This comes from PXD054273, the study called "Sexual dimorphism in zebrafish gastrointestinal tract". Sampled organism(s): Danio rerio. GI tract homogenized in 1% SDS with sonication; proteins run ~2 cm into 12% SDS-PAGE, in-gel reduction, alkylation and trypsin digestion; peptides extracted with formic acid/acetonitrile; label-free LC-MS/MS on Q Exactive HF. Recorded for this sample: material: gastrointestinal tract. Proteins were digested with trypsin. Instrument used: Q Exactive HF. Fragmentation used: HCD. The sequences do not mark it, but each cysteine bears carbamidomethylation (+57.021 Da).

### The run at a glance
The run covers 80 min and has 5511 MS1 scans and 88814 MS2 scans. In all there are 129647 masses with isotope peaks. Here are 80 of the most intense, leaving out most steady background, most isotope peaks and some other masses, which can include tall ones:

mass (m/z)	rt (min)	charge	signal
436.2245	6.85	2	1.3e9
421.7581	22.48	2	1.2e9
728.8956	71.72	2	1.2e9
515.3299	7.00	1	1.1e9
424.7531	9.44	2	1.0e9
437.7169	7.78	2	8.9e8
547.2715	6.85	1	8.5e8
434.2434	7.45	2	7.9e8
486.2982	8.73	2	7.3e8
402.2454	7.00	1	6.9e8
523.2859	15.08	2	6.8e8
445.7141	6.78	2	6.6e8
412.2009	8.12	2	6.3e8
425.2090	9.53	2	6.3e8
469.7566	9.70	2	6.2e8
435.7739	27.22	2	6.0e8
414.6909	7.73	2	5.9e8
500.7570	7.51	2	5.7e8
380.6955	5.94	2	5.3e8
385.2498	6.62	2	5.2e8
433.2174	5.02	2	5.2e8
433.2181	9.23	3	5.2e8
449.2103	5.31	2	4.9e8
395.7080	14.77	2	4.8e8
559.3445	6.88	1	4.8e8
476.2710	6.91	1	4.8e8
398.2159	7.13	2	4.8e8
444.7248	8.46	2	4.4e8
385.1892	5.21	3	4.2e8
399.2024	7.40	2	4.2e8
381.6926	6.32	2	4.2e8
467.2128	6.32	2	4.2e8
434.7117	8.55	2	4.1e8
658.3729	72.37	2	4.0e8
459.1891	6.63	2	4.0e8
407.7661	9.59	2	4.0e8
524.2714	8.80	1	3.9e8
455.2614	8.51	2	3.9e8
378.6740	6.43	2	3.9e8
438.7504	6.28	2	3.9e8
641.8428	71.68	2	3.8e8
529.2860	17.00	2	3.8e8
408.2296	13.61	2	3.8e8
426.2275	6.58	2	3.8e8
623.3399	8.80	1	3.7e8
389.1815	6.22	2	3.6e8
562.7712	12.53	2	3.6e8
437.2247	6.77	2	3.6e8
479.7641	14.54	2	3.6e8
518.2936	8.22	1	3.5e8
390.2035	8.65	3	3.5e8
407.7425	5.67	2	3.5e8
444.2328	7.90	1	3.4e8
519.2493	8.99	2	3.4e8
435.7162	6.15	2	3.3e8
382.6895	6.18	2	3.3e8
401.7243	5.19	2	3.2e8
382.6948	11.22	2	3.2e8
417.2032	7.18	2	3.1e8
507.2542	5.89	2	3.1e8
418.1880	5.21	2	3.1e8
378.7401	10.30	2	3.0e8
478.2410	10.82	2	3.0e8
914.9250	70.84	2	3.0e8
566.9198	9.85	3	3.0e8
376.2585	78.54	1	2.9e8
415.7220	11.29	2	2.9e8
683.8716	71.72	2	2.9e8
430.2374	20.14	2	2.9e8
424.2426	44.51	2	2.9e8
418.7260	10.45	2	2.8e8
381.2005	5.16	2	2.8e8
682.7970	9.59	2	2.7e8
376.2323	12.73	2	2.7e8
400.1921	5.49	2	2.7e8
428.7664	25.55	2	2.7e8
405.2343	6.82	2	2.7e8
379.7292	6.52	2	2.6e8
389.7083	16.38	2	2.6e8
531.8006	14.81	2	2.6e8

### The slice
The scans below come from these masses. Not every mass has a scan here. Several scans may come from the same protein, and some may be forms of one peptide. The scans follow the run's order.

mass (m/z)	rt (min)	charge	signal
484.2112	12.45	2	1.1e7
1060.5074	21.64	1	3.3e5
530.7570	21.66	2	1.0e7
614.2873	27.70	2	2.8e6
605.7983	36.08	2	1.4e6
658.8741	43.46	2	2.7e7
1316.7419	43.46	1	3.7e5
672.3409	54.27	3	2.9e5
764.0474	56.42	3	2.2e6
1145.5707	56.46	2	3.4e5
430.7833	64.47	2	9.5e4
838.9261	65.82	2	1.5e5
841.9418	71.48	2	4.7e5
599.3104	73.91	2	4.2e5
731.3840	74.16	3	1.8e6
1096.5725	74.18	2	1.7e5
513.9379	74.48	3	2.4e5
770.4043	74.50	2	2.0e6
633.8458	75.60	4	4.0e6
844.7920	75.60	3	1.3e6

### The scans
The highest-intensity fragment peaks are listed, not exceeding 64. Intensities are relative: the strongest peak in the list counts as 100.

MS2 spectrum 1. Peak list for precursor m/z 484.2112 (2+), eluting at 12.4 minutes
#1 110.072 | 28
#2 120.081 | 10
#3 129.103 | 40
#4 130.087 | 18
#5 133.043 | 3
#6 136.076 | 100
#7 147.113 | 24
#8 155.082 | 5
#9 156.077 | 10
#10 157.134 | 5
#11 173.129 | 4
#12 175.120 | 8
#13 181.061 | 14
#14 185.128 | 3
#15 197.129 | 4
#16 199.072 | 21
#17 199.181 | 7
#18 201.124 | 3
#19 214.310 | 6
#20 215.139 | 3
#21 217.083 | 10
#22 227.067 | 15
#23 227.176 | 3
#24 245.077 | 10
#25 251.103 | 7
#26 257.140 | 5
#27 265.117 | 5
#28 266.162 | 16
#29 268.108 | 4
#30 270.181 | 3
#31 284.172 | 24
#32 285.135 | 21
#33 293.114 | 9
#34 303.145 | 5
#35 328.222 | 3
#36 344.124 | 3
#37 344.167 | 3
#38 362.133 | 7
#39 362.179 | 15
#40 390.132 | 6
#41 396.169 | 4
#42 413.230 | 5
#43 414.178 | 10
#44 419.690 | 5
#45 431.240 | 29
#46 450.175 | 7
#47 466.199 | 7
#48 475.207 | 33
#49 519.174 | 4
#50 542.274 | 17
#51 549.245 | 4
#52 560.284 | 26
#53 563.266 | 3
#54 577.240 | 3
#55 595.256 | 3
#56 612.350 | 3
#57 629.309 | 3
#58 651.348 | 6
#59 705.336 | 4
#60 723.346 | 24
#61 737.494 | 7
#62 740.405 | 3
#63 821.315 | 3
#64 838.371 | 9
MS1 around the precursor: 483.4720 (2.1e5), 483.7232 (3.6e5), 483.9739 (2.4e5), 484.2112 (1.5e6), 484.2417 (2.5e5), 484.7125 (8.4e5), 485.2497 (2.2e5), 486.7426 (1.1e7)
Matched peaks: 110.072 H immonium | 120.081 F immonium | 129.103 y1-18 | 130.087 y1-17 | 136.076 Y immonium | 147.113 y1 | 217.083 a2 | 227.067 b2-18 | 245.077 b2 | 257.140 int(FH-28) | 265.117 int(YE-28) | 266.162 y2-18 | 284.172 y2 | 285.135 int(FH) | 293.114 int(YE) | 362.179 y5(2+) | 390.132 b3-18 | 396.169 int(EFH-18) | 413.230 y3-18 | 414.178 int(EFH) | 419.690 y6(2+) | 431.240 y3 | 475.207 p-18(2+) | 519.174 b4-18 | 542.274 y4-18 | 560.284 y4 | 577.240 int(YEFH) | 705.336 y5-18 | 723.346 y5 | 821.315 b6 | 838.371 y6
Matches: {"EDYEFHK": 0.99}

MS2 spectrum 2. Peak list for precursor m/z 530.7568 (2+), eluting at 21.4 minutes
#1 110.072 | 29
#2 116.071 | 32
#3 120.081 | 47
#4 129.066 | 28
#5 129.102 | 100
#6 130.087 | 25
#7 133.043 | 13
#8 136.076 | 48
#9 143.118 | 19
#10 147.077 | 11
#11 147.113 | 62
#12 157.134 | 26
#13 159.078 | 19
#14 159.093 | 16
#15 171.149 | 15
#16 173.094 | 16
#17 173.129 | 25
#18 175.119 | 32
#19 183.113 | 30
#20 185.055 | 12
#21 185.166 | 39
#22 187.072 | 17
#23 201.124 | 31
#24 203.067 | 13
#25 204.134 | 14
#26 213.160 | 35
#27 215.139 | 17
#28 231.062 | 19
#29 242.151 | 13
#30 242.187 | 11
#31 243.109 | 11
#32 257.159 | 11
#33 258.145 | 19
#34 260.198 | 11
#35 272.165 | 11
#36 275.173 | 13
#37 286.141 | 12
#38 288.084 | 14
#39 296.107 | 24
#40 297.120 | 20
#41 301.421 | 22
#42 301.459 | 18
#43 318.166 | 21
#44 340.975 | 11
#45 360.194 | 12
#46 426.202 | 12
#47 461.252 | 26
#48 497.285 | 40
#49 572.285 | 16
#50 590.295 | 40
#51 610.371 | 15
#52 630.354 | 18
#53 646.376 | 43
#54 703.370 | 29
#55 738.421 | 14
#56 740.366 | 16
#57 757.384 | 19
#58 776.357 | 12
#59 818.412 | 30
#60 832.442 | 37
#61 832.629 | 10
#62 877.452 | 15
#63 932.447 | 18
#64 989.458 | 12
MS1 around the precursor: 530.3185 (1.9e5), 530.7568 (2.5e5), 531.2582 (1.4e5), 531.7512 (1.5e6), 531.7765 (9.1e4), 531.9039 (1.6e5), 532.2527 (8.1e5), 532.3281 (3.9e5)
Matched peaks: 129.066 b2 | 129.102 y1-18 | 130.087 y1-17 | 147.113 y1 | 159.093 W immonium | 243.109 b3 | 257.159 y2-18 | 258.145 y2-17 | 275.173 y2 | 461.252 y3 | 572.285 y4-18 | 590.295 y4 | 703.370 y5 | 818.412 y6 | 932.447 y7 | 989.458 y8
Matches: {"AGNDLEWQK": 0.99}

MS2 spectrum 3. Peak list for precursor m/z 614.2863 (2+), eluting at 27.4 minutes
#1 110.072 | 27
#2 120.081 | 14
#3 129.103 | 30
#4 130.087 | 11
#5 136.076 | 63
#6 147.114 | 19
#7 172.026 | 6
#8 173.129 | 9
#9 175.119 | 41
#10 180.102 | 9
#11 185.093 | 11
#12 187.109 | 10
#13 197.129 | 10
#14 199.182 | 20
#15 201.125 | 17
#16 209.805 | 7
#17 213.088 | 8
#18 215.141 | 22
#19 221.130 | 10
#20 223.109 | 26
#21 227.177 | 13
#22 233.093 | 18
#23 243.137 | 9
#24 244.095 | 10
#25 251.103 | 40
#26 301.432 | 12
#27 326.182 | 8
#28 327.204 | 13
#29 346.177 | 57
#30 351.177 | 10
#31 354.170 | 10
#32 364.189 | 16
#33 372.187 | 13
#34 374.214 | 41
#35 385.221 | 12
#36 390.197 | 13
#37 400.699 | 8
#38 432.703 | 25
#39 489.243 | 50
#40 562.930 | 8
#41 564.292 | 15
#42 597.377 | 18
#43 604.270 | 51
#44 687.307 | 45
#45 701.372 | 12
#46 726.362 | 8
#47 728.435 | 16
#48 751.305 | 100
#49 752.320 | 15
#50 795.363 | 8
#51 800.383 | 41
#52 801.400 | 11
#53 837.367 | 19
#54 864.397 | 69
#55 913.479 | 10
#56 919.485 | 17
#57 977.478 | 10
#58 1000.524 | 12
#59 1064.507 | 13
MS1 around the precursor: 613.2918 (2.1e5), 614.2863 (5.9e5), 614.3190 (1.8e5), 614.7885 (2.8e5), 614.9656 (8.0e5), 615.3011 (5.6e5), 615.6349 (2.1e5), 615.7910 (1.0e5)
Matched peaks: 136.076 Y immonium | 173.129 int(SI-28) | 175.119 y1 | 199.182 int(II-28) | 201.125 int(SI) | 223.109 a2 | 227.177 int(II) | 233.093 b2-18 | 244.095 int(N(deam)GA) | 251.103 b2 | 346.177 b3-18 | 364.189 b3 | 374.214 y4 | 400.699 y8-64(2+) | 432.703 y8(2+) | 489.243 y5 | 604.270 y6 | 687.307 y7-64 | 751.305 y7 | 864.397 y8 | 913.479 y9-64 | 977.478 y9 | 1064.507 y10
Matches: {"YSIIM(ox)DN(deam)GAAR": 0.99}

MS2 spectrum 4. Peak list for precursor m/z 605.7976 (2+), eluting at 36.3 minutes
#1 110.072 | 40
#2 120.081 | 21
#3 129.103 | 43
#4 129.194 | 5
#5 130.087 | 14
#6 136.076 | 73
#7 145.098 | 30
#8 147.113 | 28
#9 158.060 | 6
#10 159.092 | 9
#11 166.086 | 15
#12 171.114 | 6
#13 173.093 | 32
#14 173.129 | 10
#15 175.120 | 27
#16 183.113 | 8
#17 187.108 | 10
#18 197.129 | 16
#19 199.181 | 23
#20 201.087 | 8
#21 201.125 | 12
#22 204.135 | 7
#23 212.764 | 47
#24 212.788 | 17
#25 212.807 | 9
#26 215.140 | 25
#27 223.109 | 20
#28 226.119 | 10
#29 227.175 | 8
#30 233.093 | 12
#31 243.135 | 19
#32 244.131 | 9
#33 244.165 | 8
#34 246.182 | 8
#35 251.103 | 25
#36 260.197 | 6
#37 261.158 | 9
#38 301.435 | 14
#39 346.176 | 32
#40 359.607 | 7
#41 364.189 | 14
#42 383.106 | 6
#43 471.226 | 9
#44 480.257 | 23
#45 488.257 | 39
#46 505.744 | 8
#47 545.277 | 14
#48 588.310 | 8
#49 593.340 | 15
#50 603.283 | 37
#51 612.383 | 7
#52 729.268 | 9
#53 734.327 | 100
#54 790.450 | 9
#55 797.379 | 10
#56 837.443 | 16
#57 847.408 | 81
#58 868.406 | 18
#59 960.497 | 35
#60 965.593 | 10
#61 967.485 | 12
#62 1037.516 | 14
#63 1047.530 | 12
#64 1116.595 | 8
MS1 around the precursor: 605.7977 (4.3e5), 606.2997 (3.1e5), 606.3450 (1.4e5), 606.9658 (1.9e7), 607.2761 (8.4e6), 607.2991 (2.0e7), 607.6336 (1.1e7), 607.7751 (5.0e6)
Compared with scan 3, the neutral mass is about 16.98 Da lighter. The peaks in common include scan 3's b2, b3 and y1. Shifted by that mass: that scan's y7 to 734.327, y8 to 847.408, y9 to 960.497, y10 to 1047.530.
Matched peaks: 136.076 Y immonium | 173.129 int(SI-28) | 175.120 y1 | 183.113 int(SI-18) | 199.181 int(II-28) | 201.125 int(SI) | 223.109 a2 | 227.175 int(II) | 233.093 b2-18 | 251.103 b2 | 346.176 b3-18 | 364.189 b3 | 471.226 y5-17 | 488.257 y5 | 603.283 y6 | 734.327 y7 | 847.408 y8 | 960.497 y9 | 1047.530 y10
Matches: {"YSIIMDNGAAR": 0.99}

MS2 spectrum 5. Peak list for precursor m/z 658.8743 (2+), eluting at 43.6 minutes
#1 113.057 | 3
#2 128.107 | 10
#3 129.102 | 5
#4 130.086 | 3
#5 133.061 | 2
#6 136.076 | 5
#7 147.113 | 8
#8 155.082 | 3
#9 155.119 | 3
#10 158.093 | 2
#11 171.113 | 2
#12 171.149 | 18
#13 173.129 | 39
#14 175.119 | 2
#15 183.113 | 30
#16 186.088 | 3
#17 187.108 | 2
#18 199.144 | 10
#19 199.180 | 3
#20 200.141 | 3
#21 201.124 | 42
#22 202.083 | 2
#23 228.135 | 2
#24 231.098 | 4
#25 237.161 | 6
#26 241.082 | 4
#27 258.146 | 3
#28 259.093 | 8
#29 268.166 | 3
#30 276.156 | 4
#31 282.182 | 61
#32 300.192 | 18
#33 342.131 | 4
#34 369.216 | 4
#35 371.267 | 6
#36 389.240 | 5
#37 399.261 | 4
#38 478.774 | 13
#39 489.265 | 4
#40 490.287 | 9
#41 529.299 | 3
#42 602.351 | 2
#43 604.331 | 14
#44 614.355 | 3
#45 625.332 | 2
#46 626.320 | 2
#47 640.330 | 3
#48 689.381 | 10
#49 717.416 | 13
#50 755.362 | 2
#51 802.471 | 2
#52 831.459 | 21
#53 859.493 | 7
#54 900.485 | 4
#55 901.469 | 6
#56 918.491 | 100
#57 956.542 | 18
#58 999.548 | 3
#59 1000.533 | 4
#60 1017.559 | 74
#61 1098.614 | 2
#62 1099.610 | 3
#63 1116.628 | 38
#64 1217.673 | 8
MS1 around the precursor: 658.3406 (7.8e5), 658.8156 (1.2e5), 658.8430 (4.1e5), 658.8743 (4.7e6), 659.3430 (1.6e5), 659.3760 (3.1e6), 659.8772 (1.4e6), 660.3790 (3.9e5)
Matched peaks: 129.102 y1-18 | 130.086 y1-17 | 147.113 y1 | 171.149 int(VV-28) | 173.129 a2 | 183.113 b2-18 | 187.108 int(VS) | 199.144 int(VV) | 200.141 int(NL-28) | 201.124 b2 | 202.083 int(SN) | 228.135 int(NL) | 258.146 y2-18 | 276.156 y2 | 282.182 b3-18 | 300.192 b3 | 371.267 a4 | 389.240 y3 | 399.261 b4 | 490.287 y4 | 604.331 y5 | 717.416 y6 | 831.459 y7 | 900.485 y8-18 | 901.469 y8-17 | 918.491 y8 | 999.548 y9-18 | 1000.533 y9-17 | 1017.559 y9 | 1098.614 y10-18 | 1099.610 y10-17 | 1116.628 y10 | 1217.673 y11
Matches: {"VTVVSNLNTLEK": 0.99}
Likely also present: EETPGLSIGDVAK, 2+, precursor 658.34. Ions: 259.093 b2 | 489.265 y5 | 602.351 y6 | 689.381 y7 | 802.471 y8 | 859.493 y9 | 956.542 y10

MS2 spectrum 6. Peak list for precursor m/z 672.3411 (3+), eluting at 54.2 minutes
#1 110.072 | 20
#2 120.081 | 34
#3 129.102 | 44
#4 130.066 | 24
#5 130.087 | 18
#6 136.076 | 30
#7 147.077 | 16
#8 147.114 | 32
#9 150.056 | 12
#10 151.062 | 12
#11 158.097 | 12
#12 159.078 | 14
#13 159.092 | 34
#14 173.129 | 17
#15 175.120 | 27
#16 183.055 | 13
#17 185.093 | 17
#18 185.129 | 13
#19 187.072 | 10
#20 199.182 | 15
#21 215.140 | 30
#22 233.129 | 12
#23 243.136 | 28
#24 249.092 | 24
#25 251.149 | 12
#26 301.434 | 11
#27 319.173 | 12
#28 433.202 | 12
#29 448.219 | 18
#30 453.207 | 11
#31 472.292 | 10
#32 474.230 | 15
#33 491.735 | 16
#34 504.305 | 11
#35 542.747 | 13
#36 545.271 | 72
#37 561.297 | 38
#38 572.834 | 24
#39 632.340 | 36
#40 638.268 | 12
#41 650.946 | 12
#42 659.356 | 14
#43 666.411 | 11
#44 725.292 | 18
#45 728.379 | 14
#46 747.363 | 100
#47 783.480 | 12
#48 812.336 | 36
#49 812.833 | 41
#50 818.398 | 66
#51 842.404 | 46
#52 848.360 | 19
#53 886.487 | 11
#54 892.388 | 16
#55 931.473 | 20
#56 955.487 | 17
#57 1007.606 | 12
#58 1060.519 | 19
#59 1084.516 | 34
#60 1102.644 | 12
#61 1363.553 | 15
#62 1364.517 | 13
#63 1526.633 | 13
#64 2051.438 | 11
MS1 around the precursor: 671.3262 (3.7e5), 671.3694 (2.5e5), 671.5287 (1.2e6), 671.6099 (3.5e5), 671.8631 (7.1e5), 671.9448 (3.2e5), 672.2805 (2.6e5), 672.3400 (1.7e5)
Matched peaks: 175.120 y1 | 319.173 y3 | 448.219 y4 | 561.297 y5 | 632.340 y6 | 747.363 y7 | 818.398 y8 | 842.404 b8 | 931.473 y9 | 955.487 b9 | 1060.519 y10 | 1084.516 b10
Matches: {"NKEQGDGIIELAN(deam)ALESGR": 0.98}

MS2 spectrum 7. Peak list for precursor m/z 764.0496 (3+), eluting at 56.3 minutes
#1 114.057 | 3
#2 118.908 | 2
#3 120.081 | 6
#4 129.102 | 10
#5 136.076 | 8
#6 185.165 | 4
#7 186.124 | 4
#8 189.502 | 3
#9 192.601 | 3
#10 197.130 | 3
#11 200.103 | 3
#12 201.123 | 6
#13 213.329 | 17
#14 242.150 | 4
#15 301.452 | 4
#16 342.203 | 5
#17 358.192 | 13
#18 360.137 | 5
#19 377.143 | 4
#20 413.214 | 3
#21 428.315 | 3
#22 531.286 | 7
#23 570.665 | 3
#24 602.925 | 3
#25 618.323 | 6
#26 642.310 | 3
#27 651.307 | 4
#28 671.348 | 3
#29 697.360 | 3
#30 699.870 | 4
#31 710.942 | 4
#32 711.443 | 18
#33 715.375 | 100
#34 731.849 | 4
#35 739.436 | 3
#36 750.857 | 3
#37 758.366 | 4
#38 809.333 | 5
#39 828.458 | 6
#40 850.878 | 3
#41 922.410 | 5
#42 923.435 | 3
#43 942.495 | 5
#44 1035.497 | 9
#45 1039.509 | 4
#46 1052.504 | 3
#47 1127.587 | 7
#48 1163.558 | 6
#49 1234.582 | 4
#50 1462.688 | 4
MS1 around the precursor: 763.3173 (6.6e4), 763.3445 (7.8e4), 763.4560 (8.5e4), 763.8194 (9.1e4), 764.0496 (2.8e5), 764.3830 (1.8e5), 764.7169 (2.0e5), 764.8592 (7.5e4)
Matched peaks: 136.076 Y immonium | 186.124 b2 | 200.103 int(QA) | 242.150 int(LQ) | 342.203 int(DIL) | 358.192 y7(2+) | 413.214 int(ANNL) | 531.286 y5 | 618.323 y6 | 697.360 y7-18 | 715.375 y7 | 731.849 b13(2+) | 758.366 p-17(3+) | 809.333 b7 | 828.458 y8 | 922.410 b8 | 942.495 y9 | 1035.497 b9 | 1039.509 y10-17 | 1127.587 y11 | 1163.558 b10 | 1234.582 b11 | 1462.688 b13
Matches: {"GKSEYEDILQANNLPSSATPR": 0.99}

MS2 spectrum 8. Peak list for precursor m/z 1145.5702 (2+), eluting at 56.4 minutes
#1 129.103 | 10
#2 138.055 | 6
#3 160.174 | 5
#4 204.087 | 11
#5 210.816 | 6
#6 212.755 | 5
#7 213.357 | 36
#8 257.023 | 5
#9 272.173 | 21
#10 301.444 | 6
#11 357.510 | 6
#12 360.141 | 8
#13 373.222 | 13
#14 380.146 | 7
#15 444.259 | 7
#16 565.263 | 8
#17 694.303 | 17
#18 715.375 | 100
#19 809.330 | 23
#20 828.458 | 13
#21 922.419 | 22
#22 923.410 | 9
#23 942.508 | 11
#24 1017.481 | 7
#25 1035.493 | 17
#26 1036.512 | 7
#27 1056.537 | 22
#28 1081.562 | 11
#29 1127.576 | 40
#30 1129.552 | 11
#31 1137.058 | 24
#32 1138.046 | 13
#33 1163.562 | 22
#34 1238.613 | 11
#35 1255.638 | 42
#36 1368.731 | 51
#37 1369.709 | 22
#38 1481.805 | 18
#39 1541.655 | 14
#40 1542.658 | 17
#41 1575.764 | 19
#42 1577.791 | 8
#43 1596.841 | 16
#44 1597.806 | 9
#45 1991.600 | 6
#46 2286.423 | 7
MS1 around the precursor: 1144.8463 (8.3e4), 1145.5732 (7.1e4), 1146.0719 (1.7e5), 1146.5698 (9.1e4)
Same neutral mass as scan 7, at another charge and at about the same time. Recurring here: that scan's b7, b8, b9, b10, y7, y8, y9 and y11.
Matched peaks: 272.173 y2 | 373.222 y3 | 380.146 int(SEY) | 444.259 y4 | 565.263 b5 | 694.303 b6 | 715.375 y7 | 809.330 b7 | 828.458 y8 | 922.419 b8 | 942.508 y9 | 1017.481 b9-18 | 1035.493 b9 | 1056.537 y10 | 1127.576 y11 | 1137.058 p-17(2+) | 1163.562 b10 | 1238.613 y12-17 | 1255.638 y12 | 1368.731 y13 | 1481.805 y14 | 1575.764 b14 | 1596.841 y15
Matches: {"GKSEYEDILQANNLPSSATPR": 0.99}

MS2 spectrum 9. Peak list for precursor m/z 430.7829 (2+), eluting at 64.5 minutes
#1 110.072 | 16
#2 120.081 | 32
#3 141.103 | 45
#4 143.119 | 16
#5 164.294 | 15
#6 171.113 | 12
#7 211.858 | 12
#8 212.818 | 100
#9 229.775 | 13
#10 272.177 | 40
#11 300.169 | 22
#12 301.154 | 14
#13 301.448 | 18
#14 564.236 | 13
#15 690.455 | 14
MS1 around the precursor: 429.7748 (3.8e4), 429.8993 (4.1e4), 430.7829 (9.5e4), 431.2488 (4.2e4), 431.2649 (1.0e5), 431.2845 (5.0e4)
Matched peaks: 143.119 a2 | 171.113 b2 | 690.455 y6
Matches: {"GISLKKSK": 0.60}

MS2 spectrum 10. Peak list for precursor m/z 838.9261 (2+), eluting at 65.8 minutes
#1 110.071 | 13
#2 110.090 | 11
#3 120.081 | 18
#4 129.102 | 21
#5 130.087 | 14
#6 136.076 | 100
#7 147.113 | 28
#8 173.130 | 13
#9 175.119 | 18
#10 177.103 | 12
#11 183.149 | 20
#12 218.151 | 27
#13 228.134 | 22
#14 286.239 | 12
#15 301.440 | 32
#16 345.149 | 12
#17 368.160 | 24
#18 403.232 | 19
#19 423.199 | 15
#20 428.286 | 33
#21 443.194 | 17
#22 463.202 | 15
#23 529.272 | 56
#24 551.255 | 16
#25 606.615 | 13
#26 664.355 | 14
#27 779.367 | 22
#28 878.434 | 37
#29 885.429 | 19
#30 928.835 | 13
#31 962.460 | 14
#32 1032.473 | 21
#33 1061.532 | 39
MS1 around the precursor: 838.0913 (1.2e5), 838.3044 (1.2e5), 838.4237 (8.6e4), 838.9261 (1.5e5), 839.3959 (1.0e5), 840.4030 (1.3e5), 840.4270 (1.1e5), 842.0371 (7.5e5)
Matched peaks: no assignments
Matches: unassigned

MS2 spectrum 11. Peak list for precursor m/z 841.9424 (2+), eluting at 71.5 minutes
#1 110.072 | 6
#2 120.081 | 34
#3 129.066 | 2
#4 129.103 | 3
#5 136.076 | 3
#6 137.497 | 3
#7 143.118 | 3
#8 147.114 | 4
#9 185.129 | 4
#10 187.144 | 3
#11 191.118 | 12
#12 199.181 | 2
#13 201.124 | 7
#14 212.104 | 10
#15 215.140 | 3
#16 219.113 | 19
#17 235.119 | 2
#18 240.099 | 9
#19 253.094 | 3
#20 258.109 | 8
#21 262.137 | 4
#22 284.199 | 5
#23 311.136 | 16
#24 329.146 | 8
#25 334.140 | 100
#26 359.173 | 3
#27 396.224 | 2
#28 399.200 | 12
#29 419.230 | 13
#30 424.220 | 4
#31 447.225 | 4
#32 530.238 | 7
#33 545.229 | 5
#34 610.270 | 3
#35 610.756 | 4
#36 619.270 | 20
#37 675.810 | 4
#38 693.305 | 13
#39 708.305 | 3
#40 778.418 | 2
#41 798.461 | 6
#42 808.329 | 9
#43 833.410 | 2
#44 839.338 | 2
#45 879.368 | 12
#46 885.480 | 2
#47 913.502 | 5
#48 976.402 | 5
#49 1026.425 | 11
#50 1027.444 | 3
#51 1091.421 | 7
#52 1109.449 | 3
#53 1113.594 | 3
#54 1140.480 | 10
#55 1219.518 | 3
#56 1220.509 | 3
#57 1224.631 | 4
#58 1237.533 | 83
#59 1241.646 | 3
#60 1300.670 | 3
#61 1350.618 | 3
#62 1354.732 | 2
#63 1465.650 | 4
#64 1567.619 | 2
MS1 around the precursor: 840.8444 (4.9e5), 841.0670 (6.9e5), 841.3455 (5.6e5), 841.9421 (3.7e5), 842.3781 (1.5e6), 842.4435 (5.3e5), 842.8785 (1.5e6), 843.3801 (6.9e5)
Matched peaks: 110.072 H immonium | 120.081 F immonium | 185.129 y2-18 | 240.099 b2-18 | 258.109 b2 | 311.136 b3-18 | 329.146 b3 | 424.220 b4-18 | 798.461 y7 | 885.480 y8 | 1113.594 y10 | 1224.631 y11-17 | 1241.646 y11 | 1354.732 y12
Matches: {"EQALQEVSPHLFTIA": 0.90}

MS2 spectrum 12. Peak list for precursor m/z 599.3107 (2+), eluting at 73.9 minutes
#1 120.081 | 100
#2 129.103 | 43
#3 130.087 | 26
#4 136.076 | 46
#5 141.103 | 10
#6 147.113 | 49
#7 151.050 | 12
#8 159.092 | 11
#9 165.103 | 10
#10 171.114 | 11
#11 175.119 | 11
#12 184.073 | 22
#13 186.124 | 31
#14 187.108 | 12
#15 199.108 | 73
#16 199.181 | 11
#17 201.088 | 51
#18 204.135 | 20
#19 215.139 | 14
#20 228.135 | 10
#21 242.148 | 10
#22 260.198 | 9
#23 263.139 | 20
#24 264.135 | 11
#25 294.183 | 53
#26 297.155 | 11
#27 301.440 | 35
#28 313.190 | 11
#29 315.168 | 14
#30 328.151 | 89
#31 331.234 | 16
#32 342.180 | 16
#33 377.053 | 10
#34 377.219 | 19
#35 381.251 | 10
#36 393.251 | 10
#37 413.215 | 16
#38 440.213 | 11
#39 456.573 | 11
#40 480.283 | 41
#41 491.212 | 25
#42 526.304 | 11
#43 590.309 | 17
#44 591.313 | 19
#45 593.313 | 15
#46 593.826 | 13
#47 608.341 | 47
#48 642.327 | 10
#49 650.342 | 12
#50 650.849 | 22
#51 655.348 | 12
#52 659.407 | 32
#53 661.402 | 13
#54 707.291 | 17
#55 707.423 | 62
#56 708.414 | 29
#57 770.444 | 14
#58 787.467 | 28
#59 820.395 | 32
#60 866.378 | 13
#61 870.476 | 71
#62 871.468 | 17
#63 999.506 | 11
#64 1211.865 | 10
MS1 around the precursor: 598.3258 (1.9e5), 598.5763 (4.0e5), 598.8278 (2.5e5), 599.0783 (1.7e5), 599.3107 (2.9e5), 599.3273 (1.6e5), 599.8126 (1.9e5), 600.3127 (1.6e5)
Matched peaks: 120.081 F immonium | 129.103 y1-18 | 130.087 y1-17 | 136.076 Y immonium | 147.113 y1 | 171.114 a2 | 187.108 int(SV) | 199.108 b2 | 201.088 int(AE) | 228.135 int(VQ) | 263.139 int(YV) | 294.183 y2 | 297.155 int(VQS-18) | 315.168 int(VQS) | 328.151 b3 | 393.251 y3 | 480.283 y4 | 491.212 b4 | 590.309 p-18(2+) | 591.313 y5-17 | 608.341 y5 | 870.476 y7
Matches: {"(fo)-VAEYVQSVFK": 0.90}

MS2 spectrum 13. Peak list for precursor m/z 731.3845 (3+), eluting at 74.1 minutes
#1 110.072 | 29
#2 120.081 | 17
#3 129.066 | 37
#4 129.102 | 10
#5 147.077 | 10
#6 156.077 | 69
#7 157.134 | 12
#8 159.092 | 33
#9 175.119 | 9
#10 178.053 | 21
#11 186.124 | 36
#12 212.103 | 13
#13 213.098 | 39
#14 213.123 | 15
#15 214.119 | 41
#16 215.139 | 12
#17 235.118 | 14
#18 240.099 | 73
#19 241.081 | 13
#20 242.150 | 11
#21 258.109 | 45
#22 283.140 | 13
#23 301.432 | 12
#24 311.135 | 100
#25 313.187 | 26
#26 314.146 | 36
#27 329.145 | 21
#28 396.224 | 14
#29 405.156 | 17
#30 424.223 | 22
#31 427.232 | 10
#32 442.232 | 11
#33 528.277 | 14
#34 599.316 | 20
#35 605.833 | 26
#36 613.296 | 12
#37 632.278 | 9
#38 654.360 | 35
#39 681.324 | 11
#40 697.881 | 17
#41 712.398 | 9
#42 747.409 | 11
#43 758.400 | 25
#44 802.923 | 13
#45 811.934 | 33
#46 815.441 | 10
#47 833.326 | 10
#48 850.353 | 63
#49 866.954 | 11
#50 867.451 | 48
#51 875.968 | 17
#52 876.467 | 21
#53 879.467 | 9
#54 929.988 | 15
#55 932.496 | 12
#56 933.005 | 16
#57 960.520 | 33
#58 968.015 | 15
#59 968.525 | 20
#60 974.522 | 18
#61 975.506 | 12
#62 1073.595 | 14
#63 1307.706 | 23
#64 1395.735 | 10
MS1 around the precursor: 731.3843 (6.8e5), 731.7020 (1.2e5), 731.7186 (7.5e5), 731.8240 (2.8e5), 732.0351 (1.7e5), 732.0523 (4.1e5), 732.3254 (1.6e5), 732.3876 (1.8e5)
Relative to scan 11, the neutral mass is about 509.26 Da heavier. Shared peaks include scan 11's b2 and b3. Shifted by that mass: scan 11's y7 to 1307.706 (y12 here).
Matched peaks: 110.072 H immonium | 120.081 F immonium | 156.077 y1 | 213.098 y2 | 214.119 y4(2+) | 215.139 int(TI) | 235.118 int(PH) | 240.099 b2-18 | 241.081 b2-17 | 242.150 int(LQ) | 258.109 b2 | 311.135 b3-18 | 313.187 int(QAL) | 314.146 y3 | 329.145 b3 | 424.223 b4-18 | 427.232 y4 | 442.232 b4 | 528.277 y5 | 599.316 y6 | 605.833 y11(2+) | 654.360 y12(2+) | 681.324 b6-18 | 697.881 y13(2+) | 712.398 y7 | 747.409 y14(2+) | 802.923 y15-18(2+) | 811.934 y15(2+) | 866.954 y16-18(2+) | 867.451 y16-17(2+) | 875.968 y16(2+) | 876.467 y16(2+) M+1 | 932.496 y17(2+) | 933.005 y17(2+) M+1 | 960.520 y9 | 968.015 y18(2+) | 968.525 y18(2+) M+1 | 1073.595 y10 | 1307.706 y12
Matches: {"EQALQEVSPHLFTIATLTGH": 0.99}

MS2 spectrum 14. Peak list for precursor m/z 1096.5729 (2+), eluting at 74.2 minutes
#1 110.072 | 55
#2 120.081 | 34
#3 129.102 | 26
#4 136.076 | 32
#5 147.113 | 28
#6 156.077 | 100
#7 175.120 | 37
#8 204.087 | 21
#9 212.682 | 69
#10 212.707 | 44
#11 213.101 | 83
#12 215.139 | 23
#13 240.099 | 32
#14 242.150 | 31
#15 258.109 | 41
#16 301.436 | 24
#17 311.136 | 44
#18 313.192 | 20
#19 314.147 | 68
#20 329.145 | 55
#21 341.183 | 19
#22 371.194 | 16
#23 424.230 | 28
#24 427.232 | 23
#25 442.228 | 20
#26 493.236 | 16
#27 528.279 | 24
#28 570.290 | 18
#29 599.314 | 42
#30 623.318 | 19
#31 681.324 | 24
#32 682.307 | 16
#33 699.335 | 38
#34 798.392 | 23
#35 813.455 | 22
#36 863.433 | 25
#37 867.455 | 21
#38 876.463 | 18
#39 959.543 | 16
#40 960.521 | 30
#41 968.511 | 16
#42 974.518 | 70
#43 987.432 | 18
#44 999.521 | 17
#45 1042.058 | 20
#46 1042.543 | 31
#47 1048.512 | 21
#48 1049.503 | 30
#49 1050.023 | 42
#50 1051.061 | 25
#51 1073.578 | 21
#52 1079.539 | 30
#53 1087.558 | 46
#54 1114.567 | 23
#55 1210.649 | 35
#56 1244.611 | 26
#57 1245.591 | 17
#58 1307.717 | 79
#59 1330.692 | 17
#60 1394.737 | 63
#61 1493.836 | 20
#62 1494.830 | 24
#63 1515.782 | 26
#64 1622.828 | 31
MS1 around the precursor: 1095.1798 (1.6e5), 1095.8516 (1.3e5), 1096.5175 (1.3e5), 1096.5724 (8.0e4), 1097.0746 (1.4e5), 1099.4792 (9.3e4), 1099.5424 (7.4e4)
Same neutral mass as scan 13, in a different charge state and at about the same time. Shared peaks include scan 13's y2, y3, y4, y5, y6, y9, y10 and y12.
Matched peaks: 110.072 H immonium | 120.081 F immonium | 156.077 y1 | 213.101 y2 | 215.139 int(TI) | 240.099 b2-18 | 242.150 int(LQ) | 258.109 b2 | 311.136 b3-18 | 314.147 y3 | 329.145 b3 | 371.194 int(LQE) | 427.232 y4 | 442.228 b4 | 528.279 y5 | 570.290 b5 | 599.314 y6 | 681.324 b6-18 | 682.307 b6-17 | 699.335 b6 | 798.392 b7 | 813.455 y8 | 867.455 y16-17(2+) | 960.521 y9 | 1073.578 y10 | 1087.558 p-18(2+) | 1210.649 y11 | 1307.717 y12 | 1394.737 y13 | 1493.836 y14 | 1494.830 y14 M+1 | 1622.828 y15
Matches: {"EQALQEVSPHLFTIATLTGH": 0.99}

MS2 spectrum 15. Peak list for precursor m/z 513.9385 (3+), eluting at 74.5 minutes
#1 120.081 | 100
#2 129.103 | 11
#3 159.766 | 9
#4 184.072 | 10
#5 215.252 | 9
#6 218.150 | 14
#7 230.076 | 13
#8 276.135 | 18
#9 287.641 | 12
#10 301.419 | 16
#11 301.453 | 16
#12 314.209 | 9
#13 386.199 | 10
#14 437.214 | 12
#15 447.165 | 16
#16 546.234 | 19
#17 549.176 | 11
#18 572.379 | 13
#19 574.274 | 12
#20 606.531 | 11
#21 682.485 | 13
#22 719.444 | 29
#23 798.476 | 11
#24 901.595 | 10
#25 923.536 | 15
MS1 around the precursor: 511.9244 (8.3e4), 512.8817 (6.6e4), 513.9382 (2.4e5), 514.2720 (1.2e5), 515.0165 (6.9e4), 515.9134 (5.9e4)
Matched peaks: 120.081 F immonium | 129.103 y1-18 | 218.150 y2 | 276.135 int(FQ) | 314.209 y3-17 | 447.165 b5 | 546.234 b6 | 572.379 y5 | 719.444 y6 | 923.536 y8
Matches: {"CGSAAVAGFFQILAK": 0.90}

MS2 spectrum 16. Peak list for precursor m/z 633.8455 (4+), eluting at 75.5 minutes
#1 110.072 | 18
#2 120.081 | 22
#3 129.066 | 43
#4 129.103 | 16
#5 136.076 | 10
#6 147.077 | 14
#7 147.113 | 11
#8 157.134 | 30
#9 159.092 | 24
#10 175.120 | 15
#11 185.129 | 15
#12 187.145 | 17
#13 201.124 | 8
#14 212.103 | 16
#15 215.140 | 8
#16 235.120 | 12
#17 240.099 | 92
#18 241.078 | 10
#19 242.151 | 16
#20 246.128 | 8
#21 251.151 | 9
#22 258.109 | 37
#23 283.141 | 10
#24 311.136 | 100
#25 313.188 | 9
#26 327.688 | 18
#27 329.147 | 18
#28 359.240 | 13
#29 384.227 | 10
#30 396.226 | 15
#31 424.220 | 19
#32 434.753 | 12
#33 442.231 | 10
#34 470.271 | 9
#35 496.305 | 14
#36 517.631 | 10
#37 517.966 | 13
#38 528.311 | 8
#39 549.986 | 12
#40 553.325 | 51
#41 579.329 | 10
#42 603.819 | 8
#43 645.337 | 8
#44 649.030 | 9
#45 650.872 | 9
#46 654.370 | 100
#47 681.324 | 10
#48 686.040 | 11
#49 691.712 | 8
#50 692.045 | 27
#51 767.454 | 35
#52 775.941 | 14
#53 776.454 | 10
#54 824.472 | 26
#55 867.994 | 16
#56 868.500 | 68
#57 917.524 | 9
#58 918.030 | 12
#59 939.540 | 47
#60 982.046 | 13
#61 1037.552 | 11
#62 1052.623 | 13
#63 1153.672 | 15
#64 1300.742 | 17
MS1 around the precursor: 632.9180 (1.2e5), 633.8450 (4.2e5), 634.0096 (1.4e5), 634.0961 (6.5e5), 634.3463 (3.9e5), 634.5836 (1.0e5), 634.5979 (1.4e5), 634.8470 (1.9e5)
Relative to scan 13, this peptide measures about 340.22 Da heavier. Shared peaks include scan 13's b2, b3 and b4. Moved by the same mass, divided by the ion's charge: scan 13's y1 to 496.305 (y4 here), y2 to 553.325 (y5 here), y3 to 654.370 (y6 here), y4 to 767.454 (y7 here), y4(2+) to 384.227 (y7(2+) here).
Matched peaks: 110.072 H immonium | 120.081 F immonium | 157.134 int(AL-28) | 175.120 y1 | 185.129 int(AL) | 187.145 int(TI-28) | 215.140 int(TI) | 235.120 int(PH) | 240.099 b2-18 | 242.151 int(LQ) | 251.151 int(HL) | 258.109 b2 | 311.136 b3-18 | 313.188 int(QAL) | 327.688 y6(2+) | 329.147 b3 | 359.240 y3 | 384.227 y7(2+) | 424.220 b4-18 | 434.753 y8(2+) | 442.231 b4 | 470.271 y9(2+) | 496.305 y4 | 517.631 y14(3+) | 517.966 y14(3+) M+1 | 549.986 y15(3+) | 553.325 y5 | 650.872 y12(2+) | 654.370 y6 | 681.324 b6-18 | 767.454 y7 | 775.941 y14(2+) | 824.472 y15(2+) | 867.994 y16(2+) | 868.500 y8 | 917.524 y17(2+) | 918.030 y17(2+) M+1 | 939.540 y9 | 982.046 y18(2+) | 1037.552 y19-17(2+) | 1052.623 y10 | 1153.672 y11 | 1300.742 y12
Matches: {"EQALQEVSPHLFTIATLTGHAIR": 0.99}

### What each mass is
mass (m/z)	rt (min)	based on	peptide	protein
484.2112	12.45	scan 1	EDYEFHK	sb:cb283
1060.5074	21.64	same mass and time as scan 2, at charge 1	AGNDLEWQK	sb:cb283
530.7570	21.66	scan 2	AGNDLEWQK	sb:cb283
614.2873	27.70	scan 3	YSIIM(ox)DN(deam)GAAR	sb:cb283
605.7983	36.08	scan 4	YSIIMDNGAAR	sb:cb283
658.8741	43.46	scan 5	VTVVSNLNTLEK	sb:cb283
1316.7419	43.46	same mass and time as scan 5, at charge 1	VTVVSNLNTLEK	sb:cb283
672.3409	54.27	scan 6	NKEQGDGIIELAN(deam)ALESGR	sb:cb283
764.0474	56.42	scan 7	GKSEYEDILQANNLPSSATPR	sb:cb283
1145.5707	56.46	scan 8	GKSEYEDILQANNLPSSATPR	sb:cb283
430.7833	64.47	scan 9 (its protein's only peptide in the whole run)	GISLKKSK (uncertain)	marcksl1b, if the peptide is right (rests on one peptide)
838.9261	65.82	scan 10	unassigned	-
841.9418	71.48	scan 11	EQALQEVSPHLFTIA	sb:cb283
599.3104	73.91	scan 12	(fo)-VAEYVQSVFK	sb:cb283
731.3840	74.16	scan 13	EQALQEVSPHLFTIATLTGH	sb:cb283
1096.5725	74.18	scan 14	EQALQEVSPHLFTIATLTGH	sb:cb283
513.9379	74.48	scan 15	CGSAAVAGFFQILAK	sb:cb283
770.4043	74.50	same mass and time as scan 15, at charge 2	CGSAAVAGFFQILAK	sb:cb283
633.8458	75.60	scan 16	EQALQEVSPHLFTIATLTGHAIR	sb:cb283
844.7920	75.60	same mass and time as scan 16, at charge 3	EQALQEVSPHLFTIATLTGHAIR	sb:cb283

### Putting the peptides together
- Scans 1, 2, 3, 4, 5, 6, 7, 8, 11, 12, 13, 14, 15 and 16: 11 peptides of Uncharacterized protein LOC767682 (sb:cb283, Q08CQ0). These scans cover residues 157-175, 194-203, 209-220, 287-301, 361-383, 389-399, 401-409 and 426-453 of its 512 residues.